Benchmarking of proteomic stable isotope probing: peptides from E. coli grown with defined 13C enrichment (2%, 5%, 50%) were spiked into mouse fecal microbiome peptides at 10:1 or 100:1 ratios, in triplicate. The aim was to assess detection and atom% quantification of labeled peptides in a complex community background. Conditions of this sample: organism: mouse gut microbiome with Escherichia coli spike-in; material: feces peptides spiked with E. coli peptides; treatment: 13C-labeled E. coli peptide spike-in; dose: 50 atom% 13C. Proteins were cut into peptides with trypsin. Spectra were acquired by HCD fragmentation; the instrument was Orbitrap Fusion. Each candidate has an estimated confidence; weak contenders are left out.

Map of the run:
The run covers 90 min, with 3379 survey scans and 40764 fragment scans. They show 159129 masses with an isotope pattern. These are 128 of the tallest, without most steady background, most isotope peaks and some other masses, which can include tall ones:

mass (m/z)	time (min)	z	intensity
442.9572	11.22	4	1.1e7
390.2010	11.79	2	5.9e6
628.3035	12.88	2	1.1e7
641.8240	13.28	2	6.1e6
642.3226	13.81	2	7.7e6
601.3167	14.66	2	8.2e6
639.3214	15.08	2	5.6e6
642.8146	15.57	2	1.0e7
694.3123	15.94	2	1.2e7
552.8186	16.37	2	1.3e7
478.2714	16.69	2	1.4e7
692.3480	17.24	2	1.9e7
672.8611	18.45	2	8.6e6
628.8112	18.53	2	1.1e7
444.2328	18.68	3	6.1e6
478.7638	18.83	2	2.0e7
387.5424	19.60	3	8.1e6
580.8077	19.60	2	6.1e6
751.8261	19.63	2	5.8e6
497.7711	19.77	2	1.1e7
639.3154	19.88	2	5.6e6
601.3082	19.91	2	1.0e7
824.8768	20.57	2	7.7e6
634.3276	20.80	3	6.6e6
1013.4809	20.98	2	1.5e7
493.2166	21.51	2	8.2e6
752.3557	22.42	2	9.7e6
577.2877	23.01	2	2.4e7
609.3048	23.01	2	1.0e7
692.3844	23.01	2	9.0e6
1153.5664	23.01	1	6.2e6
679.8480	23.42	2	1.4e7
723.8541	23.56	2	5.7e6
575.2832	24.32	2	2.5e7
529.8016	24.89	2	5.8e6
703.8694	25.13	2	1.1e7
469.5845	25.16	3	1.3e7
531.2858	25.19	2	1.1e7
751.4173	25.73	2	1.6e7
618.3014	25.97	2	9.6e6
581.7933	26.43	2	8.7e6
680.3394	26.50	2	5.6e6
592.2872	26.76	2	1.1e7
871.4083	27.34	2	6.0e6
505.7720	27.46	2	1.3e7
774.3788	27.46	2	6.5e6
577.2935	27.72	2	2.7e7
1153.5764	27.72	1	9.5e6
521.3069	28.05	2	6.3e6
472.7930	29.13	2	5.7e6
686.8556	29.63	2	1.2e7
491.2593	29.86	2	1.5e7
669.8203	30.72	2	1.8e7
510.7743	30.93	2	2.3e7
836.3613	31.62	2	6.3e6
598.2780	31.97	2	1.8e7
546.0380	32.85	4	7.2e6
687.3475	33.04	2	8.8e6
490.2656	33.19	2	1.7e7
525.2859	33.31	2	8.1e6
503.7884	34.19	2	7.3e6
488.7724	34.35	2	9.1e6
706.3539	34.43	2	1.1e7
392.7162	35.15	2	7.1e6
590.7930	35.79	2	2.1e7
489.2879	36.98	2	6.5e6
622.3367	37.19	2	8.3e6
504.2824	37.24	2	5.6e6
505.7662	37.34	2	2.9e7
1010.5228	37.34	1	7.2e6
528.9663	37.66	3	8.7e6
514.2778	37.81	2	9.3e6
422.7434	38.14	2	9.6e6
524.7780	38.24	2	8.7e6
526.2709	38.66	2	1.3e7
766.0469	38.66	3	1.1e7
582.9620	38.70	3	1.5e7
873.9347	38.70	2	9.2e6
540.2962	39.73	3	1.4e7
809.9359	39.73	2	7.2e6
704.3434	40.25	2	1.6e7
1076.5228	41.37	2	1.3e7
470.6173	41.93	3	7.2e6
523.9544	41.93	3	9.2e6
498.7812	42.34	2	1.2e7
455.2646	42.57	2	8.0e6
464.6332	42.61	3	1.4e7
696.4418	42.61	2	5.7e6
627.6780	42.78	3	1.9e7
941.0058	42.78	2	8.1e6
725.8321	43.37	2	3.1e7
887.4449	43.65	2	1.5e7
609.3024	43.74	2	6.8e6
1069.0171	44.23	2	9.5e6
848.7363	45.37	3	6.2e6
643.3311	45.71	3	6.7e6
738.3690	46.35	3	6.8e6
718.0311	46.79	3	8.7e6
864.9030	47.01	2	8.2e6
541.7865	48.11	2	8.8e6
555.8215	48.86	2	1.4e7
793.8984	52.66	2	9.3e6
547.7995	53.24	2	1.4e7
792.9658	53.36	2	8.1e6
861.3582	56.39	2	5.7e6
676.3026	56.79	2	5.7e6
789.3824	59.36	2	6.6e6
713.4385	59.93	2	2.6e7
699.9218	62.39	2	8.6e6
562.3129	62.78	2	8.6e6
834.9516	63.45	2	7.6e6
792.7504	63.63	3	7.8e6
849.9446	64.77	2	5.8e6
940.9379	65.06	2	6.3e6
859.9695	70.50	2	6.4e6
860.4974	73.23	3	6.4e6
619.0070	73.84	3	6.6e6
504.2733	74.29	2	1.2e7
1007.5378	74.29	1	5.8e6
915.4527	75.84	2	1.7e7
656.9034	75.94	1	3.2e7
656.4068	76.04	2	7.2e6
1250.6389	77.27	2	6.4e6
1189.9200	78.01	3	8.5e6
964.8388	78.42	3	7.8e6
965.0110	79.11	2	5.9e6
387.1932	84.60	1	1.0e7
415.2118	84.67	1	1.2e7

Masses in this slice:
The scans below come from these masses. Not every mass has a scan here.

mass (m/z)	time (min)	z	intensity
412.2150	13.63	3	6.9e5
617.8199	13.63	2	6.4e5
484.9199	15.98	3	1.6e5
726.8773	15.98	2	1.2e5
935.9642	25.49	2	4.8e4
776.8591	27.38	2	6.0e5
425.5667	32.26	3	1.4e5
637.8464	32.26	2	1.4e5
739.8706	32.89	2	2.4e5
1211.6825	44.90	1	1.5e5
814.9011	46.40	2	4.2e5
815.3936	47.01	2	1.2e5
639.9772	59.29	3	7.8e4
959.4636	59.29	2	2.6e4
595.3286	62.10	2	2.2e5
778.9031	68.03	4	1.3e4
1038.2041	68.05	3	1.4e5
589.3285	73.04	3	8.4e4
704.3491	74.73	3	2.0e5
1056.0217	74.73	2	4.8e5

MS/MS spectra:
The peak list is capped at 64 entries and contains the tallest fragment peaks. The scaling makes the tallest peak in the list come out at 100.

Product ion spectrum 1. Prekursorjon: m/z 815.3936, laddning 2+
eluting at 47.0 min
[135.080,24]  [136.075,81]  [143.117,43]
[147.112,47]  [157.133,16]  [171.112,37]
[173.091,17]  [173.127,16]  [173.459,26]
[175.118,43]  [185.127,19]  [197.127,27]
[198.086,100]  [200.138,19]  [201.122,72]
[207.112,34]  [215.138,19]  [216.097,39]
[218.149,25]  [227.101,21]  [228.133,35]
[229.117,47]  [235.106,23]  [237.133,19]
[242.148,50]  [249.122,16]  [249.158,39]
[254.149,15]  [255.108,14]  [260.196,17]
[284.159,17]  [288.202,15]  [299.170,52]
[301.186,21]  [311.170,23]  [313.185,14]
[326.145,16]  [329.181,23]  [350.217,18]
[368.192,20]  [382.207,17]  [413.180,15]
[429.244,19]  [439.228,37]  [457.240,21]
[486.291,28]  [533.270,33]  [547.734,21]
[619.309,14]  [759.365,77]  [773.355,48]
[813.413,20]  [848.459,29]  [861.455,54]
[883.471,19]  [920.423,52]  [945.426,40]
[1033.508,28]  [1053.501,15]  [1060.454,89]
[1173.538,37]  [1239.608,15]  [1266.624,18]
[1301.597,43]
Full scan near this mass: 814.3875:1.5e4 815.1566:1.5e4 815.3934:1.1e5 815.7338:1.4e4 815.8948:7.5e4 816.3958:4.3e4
Sequence: GSALGALN[Deamidated]GEPEWEAK
Match probability: 99%
Other contenders: none in contention
Marked peaks:
[135.080,24] [n/a]  [136.075,81] [n/a]  [143.117,43] [n/a]
[147.112,47] [y1]  [157.133,16] [n/a]  [171.112,37] [n/a]
[173.091,17] [n/a]  [173.127,16] [n/a]  [173.459,26] [n/a]
[175.118,43] [n/a]  [185.127,19] [n/a]  [197.127,27] [n/a]
[198.086,100] [b3-H2O]  [200.138,19] [y2-H2O]  [201.122,72] [y2-NH3]
[207.112,34] [n/a]  [215.138,19] [n/a]  [216.097,39] [b3]
[218.149,25] [y2]  [227.101,21] [n/a]  [228.133,35] [n/a]
[229.117,47] [n/a]  [235.106,23] [n/a]  [237.133,19] [n/a]
[242.148,50] [internal ALG]  [249.122,16] [n/a]  [249.158,39] [n/a]
[254.149,15] [n/a]  [255.108,14] [n/a]  [260.196,17] [n/a]
[284.159,17] [n/a]  [288.202,15] [n/a]  [299.170,52] [n/a]
[301.186,21] [a4]  [311.170,23] [b4-H2O]  [313.185,14] [internal ALGA]
[326.145,16] [n/a]  [329.181,23] [b4]  [350.217,18] [n/a]
[368.192,20] [b5-H2O]  [382.207,17] [n/a]  [413.180,15] [internal PEW]
[429.244,19] [a6]  [439.228,37] [b6-H2O]  [457.240,21] [b6]
[486.291,28] [n/a]  [533.270,33] [y4]  [547.734,21] [n/a]
[619.309,14] [n/a]  [759.365,77] [y6]  [773.355,48] [n/a]
[813.413,20] [n/a]  [848.459,29] [n/a]  [861.455,54] [n/a]
[883.471,19] [n/a]  [920.423,52] [n/a]  [945.426,40] [y8]
[1033.508,28] [n/a]  [1053.501,15] [n/a]  [1060.454,89] [y9]
[1173.538,37] [y10]  [1239.608,15] [n/a]  [1266.624,18] [n/a]
[1301.597,43] [y12]

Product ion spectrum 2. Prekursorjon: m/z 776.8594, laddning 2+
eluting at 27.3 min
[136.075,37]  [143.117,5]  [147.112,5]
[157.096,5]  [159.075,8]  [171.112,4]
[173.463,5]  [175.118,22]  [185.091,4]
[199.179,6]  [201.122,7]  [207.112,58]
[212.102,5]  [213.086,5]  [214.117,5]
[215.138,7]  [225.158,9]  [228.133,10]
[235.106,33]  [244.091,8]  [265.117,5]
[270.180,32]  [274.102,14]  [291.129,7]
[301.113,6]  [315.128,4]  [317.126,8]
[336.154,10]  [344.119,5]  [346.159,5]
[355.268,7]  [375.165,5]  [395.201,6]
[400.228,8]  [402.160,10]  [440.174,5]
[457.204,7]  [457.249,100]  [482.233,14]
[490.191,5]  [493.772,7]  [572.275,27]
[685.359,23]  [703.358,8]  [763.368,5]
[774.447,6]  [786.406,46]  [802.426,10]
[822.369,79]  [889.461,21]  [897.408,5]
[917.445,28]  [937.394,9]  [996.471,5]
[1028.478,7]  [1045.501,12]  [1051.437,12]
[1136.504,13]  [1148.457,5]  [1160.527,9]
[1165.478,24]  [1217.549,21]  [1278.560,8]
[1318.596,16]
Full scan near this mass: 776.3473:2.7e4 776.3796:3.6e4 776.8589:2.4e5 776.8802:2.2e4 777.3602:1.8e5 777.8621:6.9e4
Sequence: AYTGDQMTLDGPQR
Match probability: 99%
Other contenders: none in contention
Marked peaks:
[136.075,37] [Y immonium]  [143.117,5] [n/a]  [147.112,5] [n/a]
[157.096,5] [n/a]  [159.075,8] [internal TG]  [171.112,4] [n/a]
[173.463,5] [n/a]  [175.118,22] [y1]  [185.091,4] [n/a]
[199.179,6] [n/a]  [201.122,7] [n/a]  [207.112,58] [a2]
[212.102,5] [n/a]  [213.086,5] [n/a]  [214.117,5] [n/a]
[215.138,7] [internal TL]  [225.158,9] [n/a]  [228.133,10] [n/a]
[235.106,33] [b2]  [244.091,8] [internal DQ]  [265.117,5] [internal YT]
[270.180,32] [n/a]  [274.102,14] [internal TGD]  [291.129,7] [n/a]
[301.113,6] [internal GDQ]  [315.128,4] [n/a]  [317.126,8] [n/a]
[336.154,10] [b3]  [344.119,5] [n/a]  [346.159,5] [n/a]
[355.268,7] [n/a]  [375.165,5] [b4-H2O]  [395.201,6] [n/a]
[400.228,8] [y3]  [402.160,10] [internal TGDQ]  [440.174,5] [n/a]
[457.204,7] [n/a]  [457.249,100] [y4]  [482.233,14] [n/a]
[490.191,5] [b5-H2O]  [493.772,7] [n/a]  [572.275,27] [y5]
[685.359,23] [y6]  [703.358,8] [n/a]  [763.368,5] [n/a]
[774.447,6] [n/a]  [786.406,46] [y7]  [802.426,10] [n/a]
[822.369,79] [n/a]  [889.461,21] [n/a]  [897.408,5] [n/a]
[917.445,28] [y8]  [937.394,9] [n/a]  [996.471,5] [n/a]
[1028.478,7] [y9-NH3]  [1045.501,12] [y9]  [1051.437,12] [n/a]
[1136.504,13] [n/a]  [1148.457,5] [n/a]  [1160.527,9] [y10]
[1165.478,24] [n/a]  [1217.549,21] [y11]  [1278.560,8] [n/a]
[1318.596,16] [y12]

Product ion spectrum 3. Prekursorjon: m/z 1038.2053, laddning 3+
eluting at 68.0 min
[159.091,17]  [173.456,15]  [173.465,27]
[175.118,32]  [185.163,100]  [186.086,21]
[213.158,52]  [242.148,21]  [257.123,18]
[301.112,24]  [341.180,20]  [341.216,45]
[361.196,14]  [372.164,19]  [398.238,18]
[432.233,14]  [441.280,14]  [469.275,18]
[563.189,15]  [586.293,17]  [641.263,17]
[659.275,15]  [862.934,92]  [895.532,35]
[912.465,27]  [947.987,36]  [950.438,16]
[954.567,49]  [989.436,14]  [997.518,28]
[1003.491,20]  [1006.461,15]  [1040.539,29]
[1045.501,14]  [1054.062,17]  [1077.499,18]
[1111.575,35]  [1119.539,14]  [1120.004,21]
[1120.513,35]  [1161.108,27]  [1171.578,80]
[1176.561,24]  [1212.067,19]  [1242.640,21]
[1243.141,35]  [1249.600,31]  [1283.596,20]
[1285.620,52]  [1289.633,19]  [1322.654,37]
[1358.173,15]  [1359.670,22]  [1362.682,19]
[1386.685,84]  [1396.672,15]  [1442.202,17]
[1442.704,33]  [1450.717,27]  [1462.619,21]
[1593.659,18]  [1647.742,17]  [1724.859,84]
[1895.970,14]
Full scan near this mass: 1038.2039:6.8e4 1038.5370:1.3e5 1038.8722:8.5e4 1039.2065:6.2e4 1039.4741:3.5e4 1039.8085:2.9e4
Sequence: VIQGAC[Carbamidomethyl]YVDLVAVPDKVNPATNQVEAWR
Match probability: 99%
Other contenders: none in contention
Marked peaks:
[159.091,17] [W immonium]  [173.456,15] [n/a]  [173.465,27] [n/a]
[175.118,32] [y1]  [185.163,100] [a2]  [186.086,21] [internal QG]
[213.158,52] [b2]  [242.148,21] [internal IQ]  [257.123,18] [internal QGA]
[301.112,24] [n/a]  [341.180,20] [internal PDK]  [341.216,45] [b3]
[361.196,14] [y2]  [372.164,19] [n/a]  [398.238,18] [b4]
[432.233,14] [y3]  [441.280,14] [a5]  [469.275,18] [b5]
[563.189,15] [n/a]  [586.293,17] [y10++]  [641.263,17] [n/a]
[659.275,15] [n/a]  [862.934,92] [y15++]  [895.532,35] [n/a]
[912.465,27] [y16++]  [947.987,36] [y17++]  [950.438,16] [n/a]
[954.567,49] [n/a]  [989.436,14] [b9-NH3]  [997.518,28] [y18++]
[1003.491,20] [y8]  [1006.461,15] [b9]  [1040.539,29] [n/a]
[1045.501,14] [n/a]  [1054.062,17] [y19++]  [1077.499,18] [n/a]
[1111.575,35] [y20++]  [1119.539,14] [b10]  [1120.004,21] [n/a]
[1120.513,35] [n/a]  [1161.108,27] [y21++]  [1171.578,80] [y10]
[1176.561,24] [n/a]  [1212.067,19] [n/a]  [1242.640,21] [y22++]
[1243.141,35] [y22++ 13C]  [1249.600,31] [n/a]  [1283.596,20] [n/a]
[1285.620,52] [y11]  [1289.633,19] [n/a]  [1322.654,37] [y23++]
[1358.173,15] [y24++]  [1359.670,22] [n/a]  [1362.682,19] [n/a]
[1386.685,84] [y25++]  [1396.672,15] [n/a]  [1442.202,17] [y26-NH3++]
[1442.704,33] [y26-NH3++ 13C]  [1450.717,27] [y26++]  [1462.619,21] [n/a]
[1593.659,18] [n/a]  [1647.742,17] [n/a]  [1724.859,84] [y15]
[1895.970,14] [n/a]

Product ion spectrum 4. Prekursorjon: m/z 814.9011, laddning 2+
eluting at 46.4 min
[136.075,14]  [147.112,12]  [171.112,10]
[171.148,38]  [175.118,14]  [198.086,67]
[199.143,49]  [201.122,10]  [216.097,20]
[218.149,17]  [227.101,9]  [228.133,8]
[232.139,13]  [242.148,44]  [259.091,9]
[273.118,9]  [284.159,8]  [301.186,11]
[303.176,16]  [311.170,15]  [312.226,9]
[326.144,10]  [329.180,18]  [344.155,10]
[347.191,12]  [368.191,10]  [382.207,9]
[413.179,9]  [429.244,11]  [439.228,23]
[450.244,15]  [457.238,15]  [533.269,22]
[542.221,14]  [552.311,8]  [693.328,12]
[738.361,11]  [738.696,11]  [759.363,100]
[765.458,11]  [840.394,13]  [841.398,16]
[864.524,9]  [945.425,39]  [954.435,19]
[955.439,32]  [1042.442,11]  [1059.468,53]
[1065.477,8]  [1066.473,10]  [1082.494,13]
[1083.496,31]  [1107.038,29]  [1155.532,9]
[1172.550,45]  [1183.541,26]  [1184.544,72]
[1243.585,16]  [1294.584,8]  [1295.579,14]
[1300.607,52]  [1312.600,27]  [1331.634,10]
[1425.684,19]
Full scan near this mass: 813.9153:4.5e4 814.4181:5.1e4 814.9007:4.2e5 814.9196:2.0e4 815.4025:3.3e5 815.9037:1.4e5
Compared with scan 1, the neutral mass is about 0.98 Da lighter. Recurring here: that scan's b3, b4, b6, y1, y2, y4, y6 and y8. Moved by the same mass: scan 1's y9 to 1059.468, y10 to 1172.550, y12 to 1300.607.
Sequence: GSALGALNGEPEWEAK
Match probability: 99%
Other contenders: none in contention
Marked peaks:
[136.075,14] [n/a]  [147.112,12] [y1]  [171.112,10] [internal LG]
[171.148,38] [n/a]  [175.118,14] [n/a]  [198.086,67] [b3-H2O]
[199.143,49] [n/a]  [201.122,10] [y2-NH3]  [216.097,20] [b3]
[218.149,17] [y2]  [227.101,9] [internal EP]  [228.133,8] [internal LN]
[232.139,13] [n/a]  [242.148,44] [internal ALG]  [259.091,9] [n/a]
[273.118,9] [n/a]  [284.159,8] [n/a]  [301.186,11] [a4]
[303.176,16] [n/a]  [311.170,15] [b4-H2O]  [312.226,9] [n/a]
[326.144,10] [n/a]  [329.180,18] [b4]  [344.155,10] [n/a]
[347.191,12] [y3]  [368.191,10] [b5-H2O]  [382.207,9] [n/a]
[413.179,9] [internal PEW]  [429.244,11] [a6]  [439.228,23] [b6-H2O]
[450.244,15] [n/a]  [457.238,15] [b6]  [533.269,22] [y4]
[542.221,14] [internal EPEW]  [552.311,8] [b7-H2O]  [693.328,12] [n/a]
[738.361,11] [n/a]  [738.696,11] [n/a]  [759.363,100] [y6]
[765.458,11] [n/a]  [840.394,13] [n/a]  [841.398,16] [n/a]
[864.524,9] [n/a]  [945.425,39] [y8]  [954.435,19] [n/a]
[955.439,32] [n/a]  [1042.442,11] [y9-NH3]  [1059.468,53] [y9]
[1065.477,8] [n/a]  [1066.473,10] [n/a]  [1082.494,13] [n/a]
[1083.496,31] [n/a]  [1107.038,29] [n/a]  [1155.532,9] [y10-NH3]
[1172.550,45] [y10]  [1183.541,26] [n/a]  [1184.544,72] [n/a]
[1243.585,16] [y11]  [1294.584,8] [n/a]  [1295.579,14] [n/a]
[1300.607,52] [y12]  [1312.600,27] [n/a]  [1331.634,10] [n/a]
[1425.684,19] [n/a]

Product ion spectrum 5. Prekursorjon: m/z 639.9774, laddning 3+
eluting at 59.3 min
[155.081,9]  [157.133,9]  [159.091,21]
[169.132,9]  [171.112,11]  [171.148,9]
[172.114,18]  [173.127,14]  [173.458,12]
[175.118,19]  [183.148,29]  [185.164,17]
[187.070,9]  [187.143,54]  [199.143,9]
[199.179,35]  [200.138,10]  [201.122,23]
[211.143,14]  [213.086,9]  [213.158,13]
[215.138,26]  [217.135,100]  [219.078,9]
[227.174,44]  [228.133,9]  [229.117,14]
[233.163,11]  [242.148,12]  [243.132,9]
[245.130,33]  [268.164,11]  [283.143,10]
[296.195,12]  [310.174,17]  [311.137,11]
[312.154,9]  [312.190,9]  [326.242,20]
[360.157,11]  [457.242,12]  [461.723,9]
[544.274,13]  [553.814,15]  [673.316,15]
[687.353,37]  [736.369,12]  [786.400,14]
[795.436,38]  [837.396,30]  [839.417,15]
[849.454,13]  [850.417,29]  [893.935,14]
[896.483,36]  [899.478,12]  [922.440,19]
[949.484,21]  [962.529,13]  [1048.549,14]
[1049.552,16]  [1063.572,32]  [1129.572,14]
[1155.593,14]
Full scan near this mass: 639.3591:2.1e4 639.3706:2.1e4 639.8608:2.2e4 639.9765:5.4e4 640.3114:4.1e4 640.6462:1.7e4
Sequence: MLDADDKTELIESFYK
Match probability: 99%
Other contenders: none in contention
Marked peaks:
[155.081,9] [n/a]  [157.133,9] [n/a]  [159.091,21] [n/a]
[169.132,9] [n/a]  [171.112,11] [n/a]  [171.148,9] [n/a]
[172.114,18] [n/a]  [173.127,14] [n/a]  [173.458,12] [n/a]
[175.118,19] [n/a]  [183.148,29] [n/a]  [185.164,17] [n/a]
[187.070,9] [n/a]  [187.143,54] [n/a]  [199.143,9] [n/a]
[199.179,35] [n/a]  [200.138,10] [n/a]  [201.122,23] [n/a]
[211.143,14] [n/a]  [213.086,9] [n/a]  [213.158,13] [n/a]
[215.138,26] [n/a]  [217.135,100] [a2]  [219.078,9] [n/a]
[227.174,44] [n/a]  [228.133,9] [n/a]  [229.117,14] [n/a]
[233.163,11] [n/a]  [242.148,12] [n/a]  [243.132,9] [n/a]
[245.130,33] [b2]  [268.164,11] [n/a]  [283.143,10] [n/a]
[296.195,12] [n/a]  [310.174,17] [y2]  [311.137,11] [n/a]
[312.154,9] [n/a]  [312.190,9] [n/a]  [326.242,20] [n/a]
[360.157,11] [b3]  [457.242,12] [y3]  [461.723,9] [n/a]
[544.274,13] [y4]  [553.814,15] [n/a]  [673.316,15] [y5]
[687.353,37] [n/a]  [736.369,12] [n/a]  [786.400,14] [y6]
[795.436,38] [n/a]  [837.396,30] [y14++]  [839.417,15] [n/a]
[849.454,13] [n/a]  [850.417,29] [n/a]  [893.935,14] [y15++]
[896.483,36] [n/a]  [899.478,12] [y7]  [922.440,19] [n/a]
[949.484,21] [n/a]  [962.529,13] [n/a]  [1048.549,14] [n/a]
[1049.552,16] [n/a]  [1063.572,32] [n/a]  [1129.572,14] [y9]
[1155.593,14] [n/a]

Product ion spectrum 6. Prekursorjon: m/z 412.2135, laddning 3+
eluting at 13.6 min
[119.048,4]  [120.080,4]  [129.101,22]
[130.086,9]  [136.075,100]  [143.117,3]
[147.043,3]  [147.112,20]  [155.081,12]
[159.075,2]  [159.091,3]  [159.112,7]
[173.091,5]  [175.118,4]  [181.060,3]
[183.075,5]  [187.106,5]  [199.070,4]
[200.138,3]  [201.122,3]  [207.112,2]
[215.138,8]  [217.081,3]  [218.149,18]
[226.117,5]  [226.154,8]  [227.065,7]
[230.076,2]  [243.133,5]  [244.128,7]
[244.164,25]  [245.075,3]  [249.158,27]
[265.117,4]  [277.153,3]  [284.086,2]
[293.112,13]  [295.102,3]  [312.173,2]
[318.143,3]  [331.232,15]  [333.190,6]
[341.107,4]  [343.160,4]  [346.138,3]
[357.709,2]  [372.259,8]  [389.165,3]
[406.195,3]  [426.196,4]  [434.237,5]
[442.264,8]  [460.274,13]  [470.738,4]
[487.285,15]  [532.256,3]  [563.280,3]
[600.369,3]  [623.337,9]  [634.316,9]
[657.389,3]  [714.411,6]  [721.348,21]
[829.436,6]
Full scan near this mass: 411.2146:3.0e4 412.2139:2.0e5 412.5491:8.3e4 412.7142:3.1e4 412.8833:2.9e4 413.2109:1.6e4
Sequence: YIEDGGIDKPK
Match probability: 90%
Other contenders: none in contention
Marked peaks:
[119.048,4] [n/a]  [120.080,4] [n/a]  [129.101,22] [y1-H2O]
[130.086,9] [y1-NH3]  [136.075,100] [Y immonium]  [143.117,3] [n/a]
[147.043,3] [n/a]  [147.112,20] [y1]  [155.081,12] [n/a]
[159.075,2] [n/a]  [159.091,3] [n/a]  [159.112,7] [n/a]
[173.091,5] [n/a]  [175.118,4] [n/a]  [181.060,3] [n/a]
[183.075,5] [n/a]  [187.106,5] [n/a]  [199.070,4] [n/a]
[200.138,3] [n/a]  [201.122,3] [n/a]  [207.112,2] [n/a]
[215.138,8] [internal IE-CO]  [217.081,3] [internal ED-CO]  [218.149,18] [n/a]
[226.117,5] [n/a]  [226.154,8] [y2-H2O]  [227.065,7] [internal ED-H2O]
[230.076,2] [internal DGG]  [243.133,5] [internal IE]  [244.128,7] [internal DK]
[244.164,25] [y2]  [245.075,3] [internal ED]  [249.158,27] [a2]
[265.117,4] [n/a]  [277.153,3] [b2]  [284.086,2] [n/a]
[293.112,13] [n/a]  [295.102,3] [n/a]  [312.173,2] [n/a]
[318.143,3] [n/a]  [331.232,15] [n/a]  [333.190,6] [n/a]
[341.107,4] [n/a]  [343.160,4] [internal DGGI]  [346.138,3] [n/a]
[357.709,2] [y7++]  [372.259,8] [y3]  [389.165,3] [n/a]
[406.195,3] [b3]  [426.196,4] [n/a]  [434.237,5] [n/a]
[442.264,8] [n/a]  [460.274,13] [n/a]  [470.738,4] [y9-H2O++]
[487.285,15] [y4]  [532.256,3] [n/a]  [563.280,3] [n/a]
[600.369,3] [y5]  [623.337,9] [n/a]  [634.316,9] [n/a]
[657.389,3] [y6]  [714.411,6] [y7]  [721.348,21] [n/a]
[829.436,6] [y8]

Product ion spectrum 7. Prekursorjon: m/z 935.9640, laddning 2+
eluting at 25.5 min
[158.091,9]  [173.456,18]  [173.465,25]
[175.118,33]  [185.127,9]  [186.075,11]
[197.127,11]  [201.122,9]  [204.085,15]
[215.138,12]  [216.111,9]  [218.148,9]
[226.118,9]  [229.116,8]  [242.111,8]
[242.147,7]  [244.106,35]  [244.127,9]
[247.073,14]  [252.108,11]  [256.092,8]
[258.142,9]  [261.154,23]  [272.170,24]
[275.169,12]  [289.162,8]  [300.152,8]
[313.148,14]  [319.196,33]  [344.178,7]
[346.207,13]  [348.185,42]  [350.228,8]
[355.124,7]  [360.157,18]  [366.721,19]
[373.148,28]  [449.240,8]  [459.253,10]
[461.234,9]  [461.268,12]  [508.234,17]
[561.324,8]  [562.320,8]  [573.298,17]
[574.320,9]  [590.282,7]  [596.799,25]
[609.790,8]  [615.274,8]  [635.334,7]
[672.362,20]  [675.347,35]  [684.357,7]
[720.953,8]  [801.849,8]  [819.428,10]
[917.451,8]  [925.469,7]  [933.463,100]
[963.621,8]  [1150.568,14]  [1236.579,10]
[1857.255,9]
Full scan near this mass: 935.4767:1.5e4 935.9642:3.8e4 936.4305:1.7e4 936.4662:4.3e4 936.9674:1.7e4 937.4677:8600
Sequence: no peptide assigned

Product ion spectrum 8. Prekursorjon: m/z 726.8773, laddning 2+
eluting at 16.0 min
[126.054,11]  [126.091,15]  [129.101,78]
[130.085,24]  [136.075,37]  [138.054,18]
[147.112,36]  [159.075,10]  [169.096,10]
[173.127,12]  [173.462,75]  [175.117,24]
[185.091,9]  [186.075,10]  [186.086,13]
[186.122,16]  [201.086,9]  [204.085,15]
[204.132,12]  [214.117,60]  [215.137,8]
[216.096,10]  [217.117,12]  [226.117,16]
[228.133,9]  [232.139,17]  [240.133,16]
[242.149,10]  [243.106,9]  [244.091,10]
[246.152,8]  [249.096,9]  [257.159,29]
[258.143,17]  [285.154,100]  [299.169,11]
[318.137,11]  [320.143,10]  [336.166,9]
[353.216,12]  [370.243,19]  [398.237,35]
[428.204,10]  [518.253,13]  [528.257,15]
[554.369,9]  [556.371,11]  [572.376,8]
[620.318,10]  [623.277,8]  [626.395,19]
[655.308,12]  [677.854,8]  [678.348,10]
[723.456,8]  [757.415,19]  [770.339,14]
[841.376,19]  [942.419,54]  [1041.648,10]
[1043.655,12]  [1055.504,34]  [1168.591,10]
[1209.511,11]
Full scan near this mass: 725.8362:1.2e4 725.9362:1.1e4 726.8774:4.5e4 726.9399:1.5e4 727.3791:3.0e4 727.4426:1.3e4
Sequence: GGVAIITADHGNAEK
Match probability: 99%
Other contenders: none in contention
Marked peaks:
[126.054,11] [n/a]  [126.091,15] [n/a]  [129.101,78] [y1-H2O]
[130.085,24] [y1-NH3]  [136.075,37] [n/a]  [138.054,18] [n/a]
[147.112,36] [y1]  [159.075,10] [n/a]  [169.096,10] [n/a]
[173.127,12] [n/a]  [173.462,75] [n/a]  [175.117,24] [n/a]
[185.091,9] [n/a]  [186.075,10] [n/a]  [186.086,13] [n/a]
[186.122,16] [a3]  [201.086,9] [n/a]  [204.085,15] [n/a]
[204.132,12] [n/a]  [214.117,60] [b3]  [215.137,8] [n/a]
[216.096,10] [n/a]  [217.117,12] [n/a]  [226.117,16] [n/a]
[228.133,9] [internal GVA]  [232.139,17] [n/a]  [240.133,16] [n/a]
[242.149,10] [n/a]  [243.106,9] [internal GNA]  [244.091,10] [n/a]
[246.152,8] [n/a]  [249.096,9] [n/a]  [257.159,29] [a4]
[258.143,17] [y2-H2O]  [285.154,100] [b4]  [299.169,11] [n/a]
[318.137,11] [n/a]  [320.143,10] [n/a]  [336.166,9] [n/a]
[353.216,12] [n/a]  [370.243,19] [a5]  [398.237,35] [b5]
[428.204,10] [n/a]  [518.253,13] [y5]  [528.257,15] [y10++]
[554.369,9] [n/a]  [556.371,11] [n/a]  [572.376,8] [n/a]
[620.318,10] [y12++]  [623.277,8] [n/a]  [626.395,19] [n/a]
[655.308,12] [y6]  [677.854,8] [n/a]  [678.348,10] [n/a]
[723.456,8] [n/a]  [757.415,19] [n/a]  [770.339,14] [y7]
[841.376,19] [y8]  [942.419,54] [y9]  [1041.648,10] [n/a]
[1043.655,12] [n/a]  [1055.504,34] [y10]  [1168.591,10] [y11]
[1209.511,11] [n/a]

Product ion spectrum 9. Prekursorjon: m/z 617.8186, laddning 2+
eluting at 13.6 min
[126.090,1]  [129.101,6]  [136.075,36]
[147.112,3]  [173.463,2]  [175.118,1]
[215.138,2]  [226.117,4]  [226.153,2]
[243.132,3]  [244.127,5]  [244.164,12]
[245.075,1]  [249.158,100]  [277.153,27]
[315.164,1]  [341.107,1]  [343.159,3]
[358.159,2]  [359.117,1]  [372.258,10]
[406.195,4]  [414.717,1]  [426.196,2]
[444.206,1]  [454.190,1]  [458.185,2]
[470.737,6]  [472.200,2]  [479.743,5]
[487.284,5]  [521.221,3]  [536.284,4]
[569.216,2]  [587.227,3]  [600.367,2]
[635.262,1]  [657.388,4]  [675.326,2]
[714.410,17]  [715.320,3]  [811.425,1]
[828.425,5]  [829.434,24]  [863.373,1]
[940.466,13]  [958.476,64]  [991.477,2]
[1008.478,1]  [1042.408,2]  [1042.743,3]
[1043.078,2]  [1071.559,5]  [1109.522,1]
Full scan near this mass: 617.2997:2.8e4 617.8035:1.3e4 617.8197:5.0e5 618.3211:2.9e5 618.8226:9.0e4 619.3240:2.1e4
The same neutral mass as scan 6, in a different charge state and at about the same time. Recurring here: scan 6's y1, y2, y3, y4, y5, y6, y7 and y8.
Sequence: YIEDGGIDKPK
Match probability: 99%
Other contenders: none in contention
Marked peaks:
[126.090,1] [n/a]  [129.101,6] [y1-H2O]  [136.075,36] [Y immonium]
[147.112,3] [y1]  [173.463,2] [n/a]  [175.118,1] [n/a]
[215.138,2] [internal IE-CO]  [226.117,4] [n/a]  [226.153,2] [y2-H2O]
[243.132,3] [internal IE]  [244.127,5] [internal DK]  [244.164,12] [y2]
[245.075,1] [internal ED]  [249.158,100] [a2]  [277.153,27] [b2]
[315.164,1] [n/a]  [341.107,1] [n/a]  [343.159,3] [internal DGGI]
[358.159,2] [internal IED]  [359.117,1] [internal EDGG]  [372.258,10] [y3]
[406.195,4] [b3]  [414.717,1] [n/a]  [426.196,2] [n/a]
[444.206,1] [n/a]  [454.190,1] [n/a]  [458.185,2] [n/a]
[470.737,6] [y9-H2O++]  [472.200,2] [n/a]  [479.743,5] [y9++]
[487.284,5] [y4]  [521.221,3] [b4]  [536.284,4] [y10++]
[569.216,2] [n/a]  [587.227,3] [n/a]  [600.367,2] [y5]
[635.262,1] [b6]  [657.388,4] [y6]  [675.326,2] [n/a]
[714.410,17] [y7]  [715.320,3] [n/a]  [811.425,1] [y8-H2O]
[828.425,5] [n/a]  [829.434,24] [y8]  [863.373,1] [b8]
[940.466,13] [y9-H2O]  [958.476,64] [y9]  [991.477,2] [n/a]
[1008.478,1] [n/a]  [1042.408,2] [n/a]  [1042.743,3] [n/a]
[1043.078,2] [n/a]  [1071.559,5] [y10]  [1109.522,1] [n/a]

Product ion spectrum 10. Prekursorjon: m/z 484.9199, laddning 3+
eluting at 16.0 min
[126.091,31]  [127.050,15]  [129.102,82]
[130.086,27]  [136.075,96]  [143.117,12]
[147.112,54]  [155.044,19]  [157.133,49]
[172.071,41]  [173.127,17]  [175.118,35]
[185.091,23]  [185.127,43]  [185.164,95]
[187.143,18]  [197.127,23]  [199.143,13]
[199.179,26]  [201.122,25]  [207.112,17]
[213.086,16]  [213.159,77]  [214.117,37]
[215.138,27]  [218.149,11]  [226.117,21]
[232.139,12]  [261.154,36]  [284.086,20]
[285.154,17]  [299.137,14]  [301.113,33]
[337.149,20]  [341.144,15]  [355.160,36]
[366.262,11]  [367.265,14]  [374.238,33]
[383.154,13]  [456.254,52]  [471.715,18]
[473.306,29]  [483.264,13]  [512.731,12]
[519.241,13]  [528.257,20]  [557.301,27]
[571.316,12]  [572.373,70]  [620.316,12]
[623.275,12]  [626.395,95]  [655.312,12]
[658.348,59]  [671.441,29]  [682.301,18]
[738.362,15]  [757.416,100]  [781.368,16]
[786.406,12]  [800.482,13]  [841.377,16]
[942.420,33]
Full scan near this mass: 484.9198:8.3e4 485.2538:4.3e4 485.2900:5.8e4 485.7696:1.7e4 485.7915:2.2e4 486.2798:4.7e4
Same neutral mass as scan 8, at another charge and at about the same time. Shared peaks include that scan's b3, b4, y1, y6, y8, y9, y10++ and y12++.
Sequence: GGVAIITADHGNAEK
Match probability: 90%
Other contenders: none in contention
Marked peaks:
[126.091,31] [n/a]  [127.050,15] [n/a]  [129.102,82] [y1-H2O]
[130.086,27] [y1-NH3]  [136.075,96] [n/a]  [143.117,12] [n/a]
[147.112,54] [y1]  [155.044,19] [n/a]  [157.133,49] [n/a]
[172.071,41] [n/a]  [173.127,17] [n/a]  [175.118,35] [n/a]
[185.091,23] [n/a]  [185.127,43] [n/a]  [185.164,95] [n/a]
[187.143,18] [n/a]  [197.127,23] [n/a]  [199.143,13] [n/a]
[199.179,26] [n/a]  [201.122,25] [n/a]  [207.112,17] [n/a]
[213.086,16] [n/a]  [213.159,77] [n/a]  [214.117,37] [b3]
[215.138,27] [n/a]  [218.149,11] [n/a]  [226.117,21] [n/a]
[232.139,12] [n/a]  [261.154,36] [n/a]  [284.086,20] [n/a]
[285.154,17] [b4]  [299.137,14] [n/a]  [301.113,33] [n/a]
[337.149,20] [n/a]  [341.144,15] [n/a]  [355.160,36] [n/a]
[366.262,11] [n/a]  [367.265,14] [n/a]  [374.238,33] [n/a]
[383.154,13] [n/a]  [456.254,52] [n/a]  [471.715,18] [y9++]
[473.306,29] [n/a]  [483.264,13] [n/a]  [512.731,12] [n/a]
[519.241,13] [n/a]  [528.257,20] [y10++]  [557.301,27] [n/a]
[571.316,12] [n/a]  [572.373,70] [n/a]  [620.316,12] [y12++]
[623.275,12] [n/a]  [626.395,95] [n/a]  [655.312,12] [y6]
[658.348,59] [n/a]  [671.441,29] [n/a]  [682.301,18] [n/a]
[738.362,15] [n/a]  [757.416,100] [n/a]  [781.368,16] [n/a]
[786.406,12] [n/a]  [800.482,13] [n/a]  [841.377,16] [y8]
[942.420,33] [y9]

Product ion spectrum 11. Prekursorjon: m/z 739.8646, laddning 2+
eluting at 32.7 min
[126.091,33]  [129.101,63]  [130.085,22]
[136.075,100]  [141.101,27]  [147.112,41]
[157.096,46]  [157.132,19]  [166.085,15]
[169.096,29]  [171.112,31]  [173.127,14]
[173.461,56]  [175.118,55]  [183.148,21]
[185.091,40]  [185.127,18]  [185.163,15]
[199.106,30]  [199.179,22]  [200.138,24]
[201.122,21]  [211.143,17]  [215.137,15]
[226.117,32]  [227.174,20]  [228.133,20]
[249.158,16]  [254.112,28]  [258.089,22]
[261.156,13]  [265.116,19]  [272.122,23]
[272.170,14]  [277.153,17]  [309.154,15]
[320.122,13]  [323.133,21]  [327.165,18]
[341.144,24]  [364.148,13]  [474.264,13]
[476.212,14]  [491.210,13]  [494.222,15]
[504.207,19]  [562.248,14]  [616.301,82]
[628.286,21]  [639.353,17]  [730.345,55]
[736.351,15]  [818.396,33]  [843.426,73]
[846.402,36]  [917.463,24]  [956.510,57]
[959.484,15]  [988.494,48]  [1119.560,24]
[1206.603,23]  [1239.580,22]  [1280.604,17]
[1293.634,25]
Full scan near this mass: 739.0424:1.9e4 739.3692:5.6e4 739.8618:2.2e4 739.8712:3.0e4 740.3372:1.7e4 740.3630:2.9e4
Sequence: SPSSYLLNPQSER at M+1
Match probability: 90%
Other contenders: none in contention
Marked peaks:
[126.091,33] [n/a]  [129.101,63] [n/a]  [130.085,22] [n/a]
[136.075,100] [Y immonium]  [141.101,27] [n/a]  [147.112,41] [n/a]
[157.096,46] [a2]  [157.132,19] [n/a]  [166.085,15] [n/a]
[169.096,29] [n/a]  [171.112,31] [n/a]  [173.127,14] [n/a]
[173.461,56] [n/a]  [175.118,55] [y1]  [183.148,21] [n/a]
[185.091,40] [b2]  [185.127,18] [n/a]  [185.163,15] [n/a]
[199.106,30] [n/a]  [199.179,22] [n/a]  [200.138,24] [n/a]
[201.122,21] [n/a]  [211.143,17] [n/a]  [215.137,15] [n/a]
[226.117,32] [n/a]  [227.174,20] [n/a]  [228.133,20] [n/a]
[249.158,16] [n/a]  [254.112,28] [b3-H2O]  [258.089,22] [n/a]
[261.156,13] [n/a]  [265.116,19] [n/a]  [272.122,23] [b3]
[272.170,14] [n/a]  [277.153,17] [n/a]  [309.154,15] [n/a]
[320.122,13] [n/a]  [323.133,21] [n/a]  [327.165,18] [n/a]
[341.144,24] [b4-H2O]  [364.148,13] [n/a]  [474.264,13] [n/a]
[476.212,14] [n/a]  [491.210,13] [n/a]  [494.222,15] [n/a]
[504.207,19] [b5-H2O]  [562.248,14] [n/a]  [616.301,82] [y5]
[628.286,21] [n/a]  [639.353,17] [n/a]  [730.345,55] [y6]
[736.351,15] [n/a]  [818.396,33] [n/a]  [843.426,73] [y7]
[846.402,36] [n/a]  [917.463,24] [n/a]  [956.510,57] [y8]
[959.484,15] [b9]  [988.494,48] [n/a]  [1119.560,24] [n/a]
[1206.603,23] [y10]  [1239.580,22] [n/a]  [1280.604,17] [n/a]
[1293.634,25] [y11]

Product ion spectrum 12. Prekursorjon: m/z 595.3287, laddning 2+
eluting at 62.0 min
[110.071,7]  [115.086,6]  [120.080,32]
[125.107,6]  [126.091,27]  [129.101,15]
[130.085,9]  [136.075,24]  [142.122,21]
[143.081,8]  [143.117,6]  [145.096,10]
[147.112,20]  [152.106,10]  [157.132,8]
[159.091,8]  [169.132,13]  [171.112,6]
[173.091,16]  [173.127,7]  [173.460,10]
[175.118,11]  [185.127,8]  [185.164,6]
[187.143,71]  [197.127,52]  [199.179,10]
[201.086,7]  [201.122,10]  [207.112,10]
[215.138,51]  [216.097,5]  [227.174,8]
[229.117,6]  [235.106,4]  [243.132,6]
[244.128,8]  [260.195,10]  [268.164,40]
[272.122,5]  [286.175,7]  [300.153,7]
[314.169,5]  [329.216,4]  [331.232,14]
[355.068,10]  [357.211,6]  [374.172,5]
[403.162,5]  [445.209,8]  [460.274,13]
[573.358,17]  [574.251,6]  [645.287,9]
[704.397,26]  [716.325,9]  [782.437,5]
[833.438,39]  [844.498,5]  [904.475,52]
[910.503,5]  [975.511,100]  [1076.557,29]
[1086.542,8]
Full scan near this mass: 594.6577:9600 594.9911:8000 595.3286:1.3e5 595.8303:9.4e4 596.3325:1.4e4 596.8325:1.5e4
Sequence: LTAAEMIEAIK
Match probability: 99%
Other contenders: none in contention
Marked peaks:
[110.071,7] [n/a]  [115.086,6] [internal AA-CO]  [120.080,32] [n/a]
[125.107,6] [n/a]  [126.091,27] [n/a]  [129.101,15] [y1-H2O]
[130.085,9] [y1-NH3]  [136.075,24] [n/a]  [142.122,21] [n/a]
[143.081,8] [internal AA]  [143.117,6] [n/a]  [145.096,10] [internal TA-CO]
[147.112,20] [y1]  [152.106,10] [n/a]  [157.132,8] [internal AI-CO]
[159.091,8] [n/a]  [169.132,13] [n/a]  [171.112,6] [n/a]
[173.091,16] [internal TA]  [173.127,7] [n/a]  [173.460,10] [n/a]
[175.118,11] [n/a]  [185.127,8] [internal AI]  [185.164,6] [n/a]
[187.143,71] [a2]  [197.127,52] [b2-H2O]  [199.179,10] [n/a]
[201.086,7] [internal AE]  [201.122,10] [n/a]  [207.112,10] [n/a]
[215.138,51] [b2]  [216.097,5] [n/a]  [227.174,8] [n/a]
[229.117,6] [n/a]  [235.106,4] [n/a]  [243.132,6] [internal IE]
[244.128,8] [internal TAA]  [260.195,10] [y2]  [268.164,40] [b3-H2O]
[272.122,5] [internal AAE]  [286.175,7] [b3]  [300.153,7] [n/a]
[314.169,5] [internal IEA]  [329.216,4] [a4]  [331.232,14] [y3]
[355.068,10] [n/a]  [357.211,6] [b4]  [374.172,5] [internal EMI]
[403.162,5] [internal AAEM]  [445.209,8] [internal AEMI]  [460.274,13] [y4]
[573.358,17] [y5]  [574.251,6] [n/a]  [645.287,9] [n/a]
[704.397,26] [y6]  [716.325,9] [n/a]  [782.437,5] [n/a]
[833.438,39] [y7]  [844.498,5] [n/a]  [904.475,52] [y8]
[910.503,5] [n/a]  [975.511,100] [y9]  [1076.557,29] [y10]
[1086.542,8] [n/a]

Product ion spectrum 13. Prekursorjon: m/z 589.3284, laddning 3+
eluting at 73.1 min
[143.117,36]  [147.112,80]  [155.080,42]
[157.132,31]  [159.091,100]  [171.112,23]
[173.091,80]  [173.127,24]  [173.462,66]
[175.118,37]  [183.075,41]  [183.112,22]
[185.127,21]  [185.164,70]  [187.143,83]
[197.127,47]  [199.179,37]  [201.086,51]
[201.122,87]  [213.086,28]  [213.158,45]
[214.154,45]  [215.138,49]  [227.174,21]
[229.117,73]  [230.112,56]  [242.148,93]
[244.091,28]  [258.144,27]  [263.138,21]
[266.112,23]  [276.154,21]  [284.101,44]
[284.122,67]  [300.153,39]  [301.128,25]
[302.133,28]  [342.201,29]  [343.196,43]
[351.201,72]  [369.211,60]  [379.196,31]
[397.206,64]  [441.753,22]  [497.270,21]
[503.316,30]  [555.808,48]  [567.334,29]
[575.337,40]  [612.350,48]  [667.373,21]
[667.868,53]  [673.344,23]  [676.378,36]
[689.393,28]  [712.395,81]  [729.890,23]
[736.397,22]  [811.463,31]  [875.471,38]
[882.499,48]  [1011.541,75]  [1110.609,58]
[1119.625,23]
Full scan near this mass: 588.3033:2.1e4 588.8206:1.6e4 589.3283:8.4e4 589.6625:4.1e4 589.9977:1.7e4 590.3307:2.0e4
Sequence: EATLQIVEAVHSVLEK
Match probability: 99%
Other contenders: none in contention
Marked peaks:
[143.117,36] [n/a]  [147.112,80] [y1]  [155.080,42] [n/a]
[157.132,31] [n/a]  [159.091,100] [n/a]  [171.112,23] [n/a]
[173.091,80] [a2]  [173.127,24] [n/a]  [173.462,66] [n/a]
[175.118,37] [n/a]  [183.075,41] [b2-H2O]  [183.112,22] [n/a]
[185.127,21] [n/a]  [185.164,70] [n/a]  [187.143,83] [n/a]
[197.127,47] [n/a]  [199.179,37] [n/a]  [201.086,51] [b2]
[201.122,87] [n/a]  [213.086,28] [n/a]  [213.158,45] [n/a]
[214.154,45] [n/a]  [215.138,49] [n/a]  [227.174,21] [n/a]
[229.117,73] [n/a]  [230.112,56] [n/a]  [242.148,93] [n/a]
[244.091,28] [n/a]  [258.144,27] [y2-H2O]  [263.138,21] [n/a]
[266.112,23] [n/a]  [276.154,21] [y2]  [284.101,44] [n/a]
[284.122,67] [b3-H2O]  [300.153,39] [internal VEA]  [301.128,25] [n/a]
[302.133,28] [b3]  [342.201,29] [internal IVE]  [343.196,43] [internal TLQ]
[351.201,72] [n/a]  [369.211,60] [n/a]  [379.196,31] [n/a]
[397.206,64] [b4-H2O]  [441.753,22] [y8++]  [497.270,21] [y9-H2O++]
[503.316,30] [n/a]  [555.808,48] [y10++]  [567.334,29] [n/a]
[575.337,40] [y5]  [612.350,48] [y11++]  [667.373,21] [y12-H2O++]
[667.868,53] [y12-NH3++]  [673.344,23] [n/a]  [676.378,36] [y12++]
[689.393,28] [n/a]  [712.395,81] [y6]  [729.890,23] [n/a]
[736.397,22] [n/a]  [811.463,31] [y7]  [875.471,38] [n/a]
[882.499,48] [y8]  [1011.541,75] [y9]  [1110.609,58] [y10]
[1119.625,23] [n/a]

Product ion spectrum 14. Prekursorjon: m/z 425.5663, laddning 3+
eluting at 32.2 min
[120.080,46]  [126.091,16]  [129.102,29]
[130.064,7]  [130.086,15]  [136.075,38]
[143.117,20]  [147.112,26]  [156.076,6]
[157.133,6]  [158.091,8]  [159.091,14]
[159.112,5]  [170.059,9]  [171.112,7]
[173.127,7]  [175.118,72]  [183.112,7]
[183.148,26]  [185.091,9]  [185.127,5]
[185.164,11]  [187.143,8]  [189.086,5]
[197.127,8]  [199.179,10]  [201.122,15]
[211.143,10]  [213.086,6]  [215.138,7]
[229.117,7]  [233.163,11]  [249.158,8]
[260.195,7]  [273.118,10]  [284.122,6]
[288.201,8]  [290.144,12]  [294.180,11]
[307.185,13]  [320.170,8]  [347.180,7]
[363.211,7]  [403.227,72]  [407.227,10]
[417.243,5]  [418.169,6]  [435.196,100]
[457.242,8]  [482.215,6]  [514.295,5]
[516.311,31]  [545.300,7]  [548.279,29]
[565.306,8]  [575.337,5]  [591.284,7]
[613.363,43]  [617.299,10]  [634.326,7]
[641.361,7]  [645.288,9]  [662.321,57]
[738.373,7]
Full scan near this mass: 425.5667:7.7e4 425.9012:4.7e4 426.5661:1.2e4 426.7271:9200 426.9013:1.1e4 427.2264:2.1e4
Sequence: RYDINPIIDR
Match probability: 99%
Other contenders: none in contention
Marked peaks:
[120.080,46] [n/a]  [126.091,16] [n/a]  [129.102,29] [n/a]
[130.064,7] [n/a]  [130.086,15] [n/a]  [136.075,38] [Y immonium]
[143.117,20] [n/a]  [147.112,26] [n/a]  [156.076,6] [n/a]
[157.133,6] [n/a]  [158.091,8] [y1-NH3]  [159.091,14] [n/a]
[159.112,5] [n/a]  [170.059,9] [n/a]  [171.112,7] [n/a]
[173.127,7] [n/a]  [175.118,72] [y1]  [183.112,7] [n/a]
[183.148,26] [internal PI-CO]  [185.091,9] [n/a]  [185.127,5] [n/a]
[185.164,11] [n/a]  [187.143,8] [n/a]  [189.086,5] [n/a]
[197.127,8] [n/a]  [199.179,10] [n/a]  [201.122,15] [internal DI-CO]
[211.143,10] [internal PI]  [213.086,6] [n/a]  [215.138,7] [n/a]
[229.117,7] [internal DI]  [233.163,11] [n/a]  [249.158,8] [n/a]
[260.195,7] [n/a]  [273.118,10] [y2-NH3]  [284.122,6] [n/a]
[288.201,8] [n/a]  [290.144,12] [y2]  [294.180,11] [n/a]
[307.185,13] [y5++]  [320.170,8] [b2]  [347.180,7] [n/a]
[363.211,7] [n/a]  [403.227,72] [y3]  [407.227,10] [n/a]
[417.243,5] [n/a]  [418.169,6] [b3-NH3]  [435.196,100] [b3]
[457.242,8] [n/a]  [482.215,6] [n/a]  [514.295,5] [n/a]
[516.311,31] [y4]  [545.300,7] [n/a]  [548.279,29] [b4]
[565.306,8] [n/a]  [575.337,5] [n/a]  [591.284,7] [n/a]
[613.363,43] [y5]  [617.299,10] [n/a]  [634.326,7] [a5]
[641.361,7] [n/a]  [645.288,9] [n/a]  [662.321,57] [b5]
[738.373,7] [n/a]

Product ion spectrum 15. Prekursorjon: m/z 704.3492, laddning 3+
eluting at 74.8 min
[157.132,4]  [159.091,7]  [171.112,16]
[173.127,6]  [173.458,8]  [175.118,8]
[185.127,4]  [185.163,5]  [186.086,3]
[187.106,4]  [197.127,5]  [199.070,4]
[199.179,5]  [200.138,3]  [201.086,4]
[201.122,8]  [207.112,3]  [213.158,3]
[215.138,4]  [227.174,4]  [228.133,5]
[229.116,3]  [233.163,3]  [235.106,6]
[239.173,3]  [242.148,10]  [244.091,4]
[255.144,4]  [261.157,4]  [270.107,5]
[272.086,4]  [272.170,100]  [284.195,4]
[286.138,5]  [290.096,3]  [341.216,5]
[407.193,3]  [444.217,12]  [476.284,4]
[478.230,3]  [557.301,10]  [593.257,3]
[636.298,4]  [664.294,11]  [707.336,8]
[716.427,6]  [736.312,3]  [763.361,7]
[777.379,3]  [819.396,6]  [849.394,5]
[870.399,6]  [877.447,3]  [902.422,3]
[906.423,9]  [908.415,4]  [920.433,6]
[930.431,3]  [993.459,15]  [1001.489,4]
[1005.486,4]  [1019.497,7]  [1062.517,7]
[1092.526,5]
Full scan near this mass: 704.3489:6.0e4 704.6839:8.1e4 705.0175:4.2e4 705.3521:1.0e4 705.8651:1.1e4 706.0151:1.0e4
Sequence: GILGYTEDAVVSSDFLGDPR
Match probability: 99%
Other contenders: none in contention
Marked peaks:
[157.132,4] [n/a]  [159.091,7] [n/a]  [171.112,16] [b2]
[173.127,6] [n/a]  [173.458,8] [n/a]  [175.118,8] [y1]
[185.127,4] [n/a]  [185.163,5] [n/a]  [186.086,3] [n/a]
[187.106,4] [internal VS]  [197.127,5] [n/a]  [199.070,4] [n/a]
[199.179,5] [internal IL-CO]  [200.138,3] [n/a]  [201.086,4] [n/a]
[201.122,8] [n/a]  [207.112,3] [n/a]  [213.158,3] [n/a]
[215.138,4] [n/a]  [227.174,4] [internal IL]  [228.133,5] [n/a]
[229.116,3] [n/a]  [233.163,3] [internal FL-CO]  [235.106,6] [n/a]
[239.173,3] [n/a]  [242.148,10] [n/a]  [244.091,4] [n/a]
[255.144,4] [y2-NH3]  [261.157,4] [internal FL]  [270.107,5] [internal GDP]
[272.086,4] [internal SSD-H2O]  [272.170,100] [y2]  [284.195,4] [b3]
[286.138,5] [internal DAV]  [290.096,3] [internal SSD]  [341.216,5] [b4]
[407.193,3] [n/a]  [444.217,12] [y4]  [476.284,4] [n/a]
[478.230,3] [n/a]  [557.301,10] [y5]  [593.257,3] [n/a]
[636.298,4] [n/a]  [664.294,11] [n/a]  [707.336,8] [n/a]
[716.427,6] [n/a]  [736.312,3] [n/a]  [763.361,7] [n/a]
[777.379,3] [n/a]  [819.396,6] [y7]  [849.394,5] [b8]
[870.399,6] [n/a]  [877.447,3] [n/a]  [902.422,3] [b9-H2O]
[906.423,9] [y8]  [908.415,4] [n/a]  [920.433,6] [b9]
[930.431,3] [n/a]  [993.459,15] [y9]  [1001.489,4] [b10-H2O]
[1005.486,4] [n/a]  [1019.497,7] [b10]  [1062.517,7] [n/a]
[1092.526,5] [y10]

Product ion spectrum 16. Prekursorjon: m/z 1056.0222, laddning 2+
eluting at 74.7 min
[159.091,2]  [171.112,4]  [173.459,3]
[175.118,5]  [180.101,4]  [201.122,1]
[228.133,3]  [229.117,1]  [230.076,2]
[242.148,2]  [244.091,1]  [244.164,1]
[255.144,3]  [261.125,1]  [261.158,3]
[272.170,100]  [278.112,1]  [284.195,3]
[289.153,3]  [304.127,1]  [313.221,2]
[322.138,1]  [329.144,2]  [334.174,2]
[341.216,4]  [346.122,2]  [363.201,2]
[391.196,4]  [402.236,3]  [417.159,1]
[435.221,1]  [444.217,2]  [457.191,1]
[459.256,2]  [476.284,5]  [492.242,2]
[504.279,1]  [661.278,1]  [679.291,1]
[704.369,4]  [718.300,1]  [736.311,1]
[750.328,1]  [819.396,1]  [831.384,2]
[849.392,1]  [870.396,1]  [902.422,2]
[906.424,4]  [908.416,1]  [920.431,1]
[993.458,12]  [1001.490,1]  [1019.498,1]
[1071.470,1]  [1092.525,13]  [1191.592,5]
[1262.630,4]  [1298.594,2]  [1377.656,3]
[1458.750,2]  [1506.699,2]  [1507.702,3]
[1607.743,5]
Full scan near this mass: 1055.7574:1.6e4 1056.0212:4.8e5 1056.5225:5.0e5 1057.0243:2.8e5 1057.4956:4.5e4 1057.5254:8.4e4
The same neutral mass as scan 15, in a different charge state and at about the same time. Shared peaks include that scan's b10, y1, y2, y4, y7, y8, y9 and y10.
Sequence: GILGYTEDAVVSSDFLGDPR
Match probability: 99%
Other contenders: none in contention
Marked peaks:
[159.091,2] [n/a]  [171.112,4] [b2]  [173.459,3] [n/a]
[175.118,5] [y1]  [180.101,4] [n/a]  [201.122,1] [n/a]
[228.133,3] [n/a]  [229.117,1] [n/a]  [230.076,2] [n/a]
[242.148,2] [n/a]  [244.091,1] [n/a]  [244.164,1] [n/a]
[255.144,3] [y2-NH3]  [261.125,1] [n/a]  [261.158,3] [internal FL]
[272.170,100] [y2]  [278.112,1] [n/a]  [284.195,3] [b3]
[289.153,3] [n/a]  [304.127,1] [internal GYT-H2O]  [313.221,2] [a4]
[322.138,1] [internal GYT]  [329.144,2] [n/a]  [334.174,2] [internal LGY]
[341.216,4] [b4]  [346.122,2] [internal TED]  [363.201,2] [n/a]
[391.196,4] [n/a]  [402.236,3] [n/a]  [417.159,1] [internal TEDA]
[435.221,1] [internal LGYT]  [444.217,2] [y4]  [457.191,1] [n/a]
[459.256,2] [n/a]  [476.284,5] [a5]  [492.242,2] [n/a]
[504.279,1] [b5]  [661.278,1] [n/a]  [679.291,1] [n/a]
[704.369,4] [y6]  [718.300,1] [n/a]  [736.311,1] [n/a]
[750.328,1] [n/a]  [819.396,1] [y7]  [831.384,2] [b8-H2O]
[849.392,1] [b8]  [870.396,1] [n/a]  [902.422,2] [b9-H2O]
[906.424,4] [y8]  [908.416,1] [n/a]  [920.431,1] [b9]
[993.458,12] [y9]  [1001.490,1] [b10-H2O]  [1019.498,1] [b10]
[1071.470,1] [n/a]  [1092.525,13] [y10]  [1191.592,5] [y11]
[1262.630,4] [y12]  [1298.594,2] [n/a]  [1377.656,3] [y13]
[1458.750,2] [n/a]  [1506.699,2] [y14]  [1507.702,3] [y14 13C]
[1607.743,5] [y15]

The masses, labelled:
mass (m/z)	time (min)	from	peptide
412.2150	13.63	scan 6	YIEDGGIDKPK
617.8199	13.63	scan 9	YIEDGGIDKPK
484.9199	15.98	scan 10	GGVAIITADHGNAEK
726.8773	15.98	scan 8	GGVAIITADHGNAEK
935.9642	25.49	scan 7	unlabelled
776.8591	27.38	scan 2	AYTGDQMTLDGPQR
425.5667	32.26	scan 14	RYDINPIIDR
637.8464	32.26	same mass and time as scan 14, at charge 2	RYDINPIIDR
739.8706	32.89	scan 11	SPSSYLLNPQSER at M+1
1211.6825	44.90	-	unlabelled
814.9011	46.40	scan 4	GSALGALNGEPEWEAK
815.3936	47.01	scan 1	GSALGALN[Deamidated]GEPEWEAK
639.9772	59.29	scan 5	MLDADDKTELIESFYK
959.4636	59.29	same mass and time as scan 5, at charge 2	MLDADDKTELIESFYK
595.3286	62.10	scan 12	LTAAEMIEAIK
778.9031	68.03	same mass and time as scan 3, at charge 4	VIQGAC[Carbamidomethyl]YVDLVAVPDKVNPATNQVEAWR
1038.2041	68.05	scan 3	VIQGAC[Carbamidomethyl]YVDLVAVPDKVNPATNQVEAWR
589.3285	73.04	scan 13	EATLQIVEAVHSVLEK
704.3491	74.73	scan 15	GILGYTEDAVVSSDFLGDPR
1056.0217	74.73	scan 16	GILGYTEDAVVSSDFLGDPR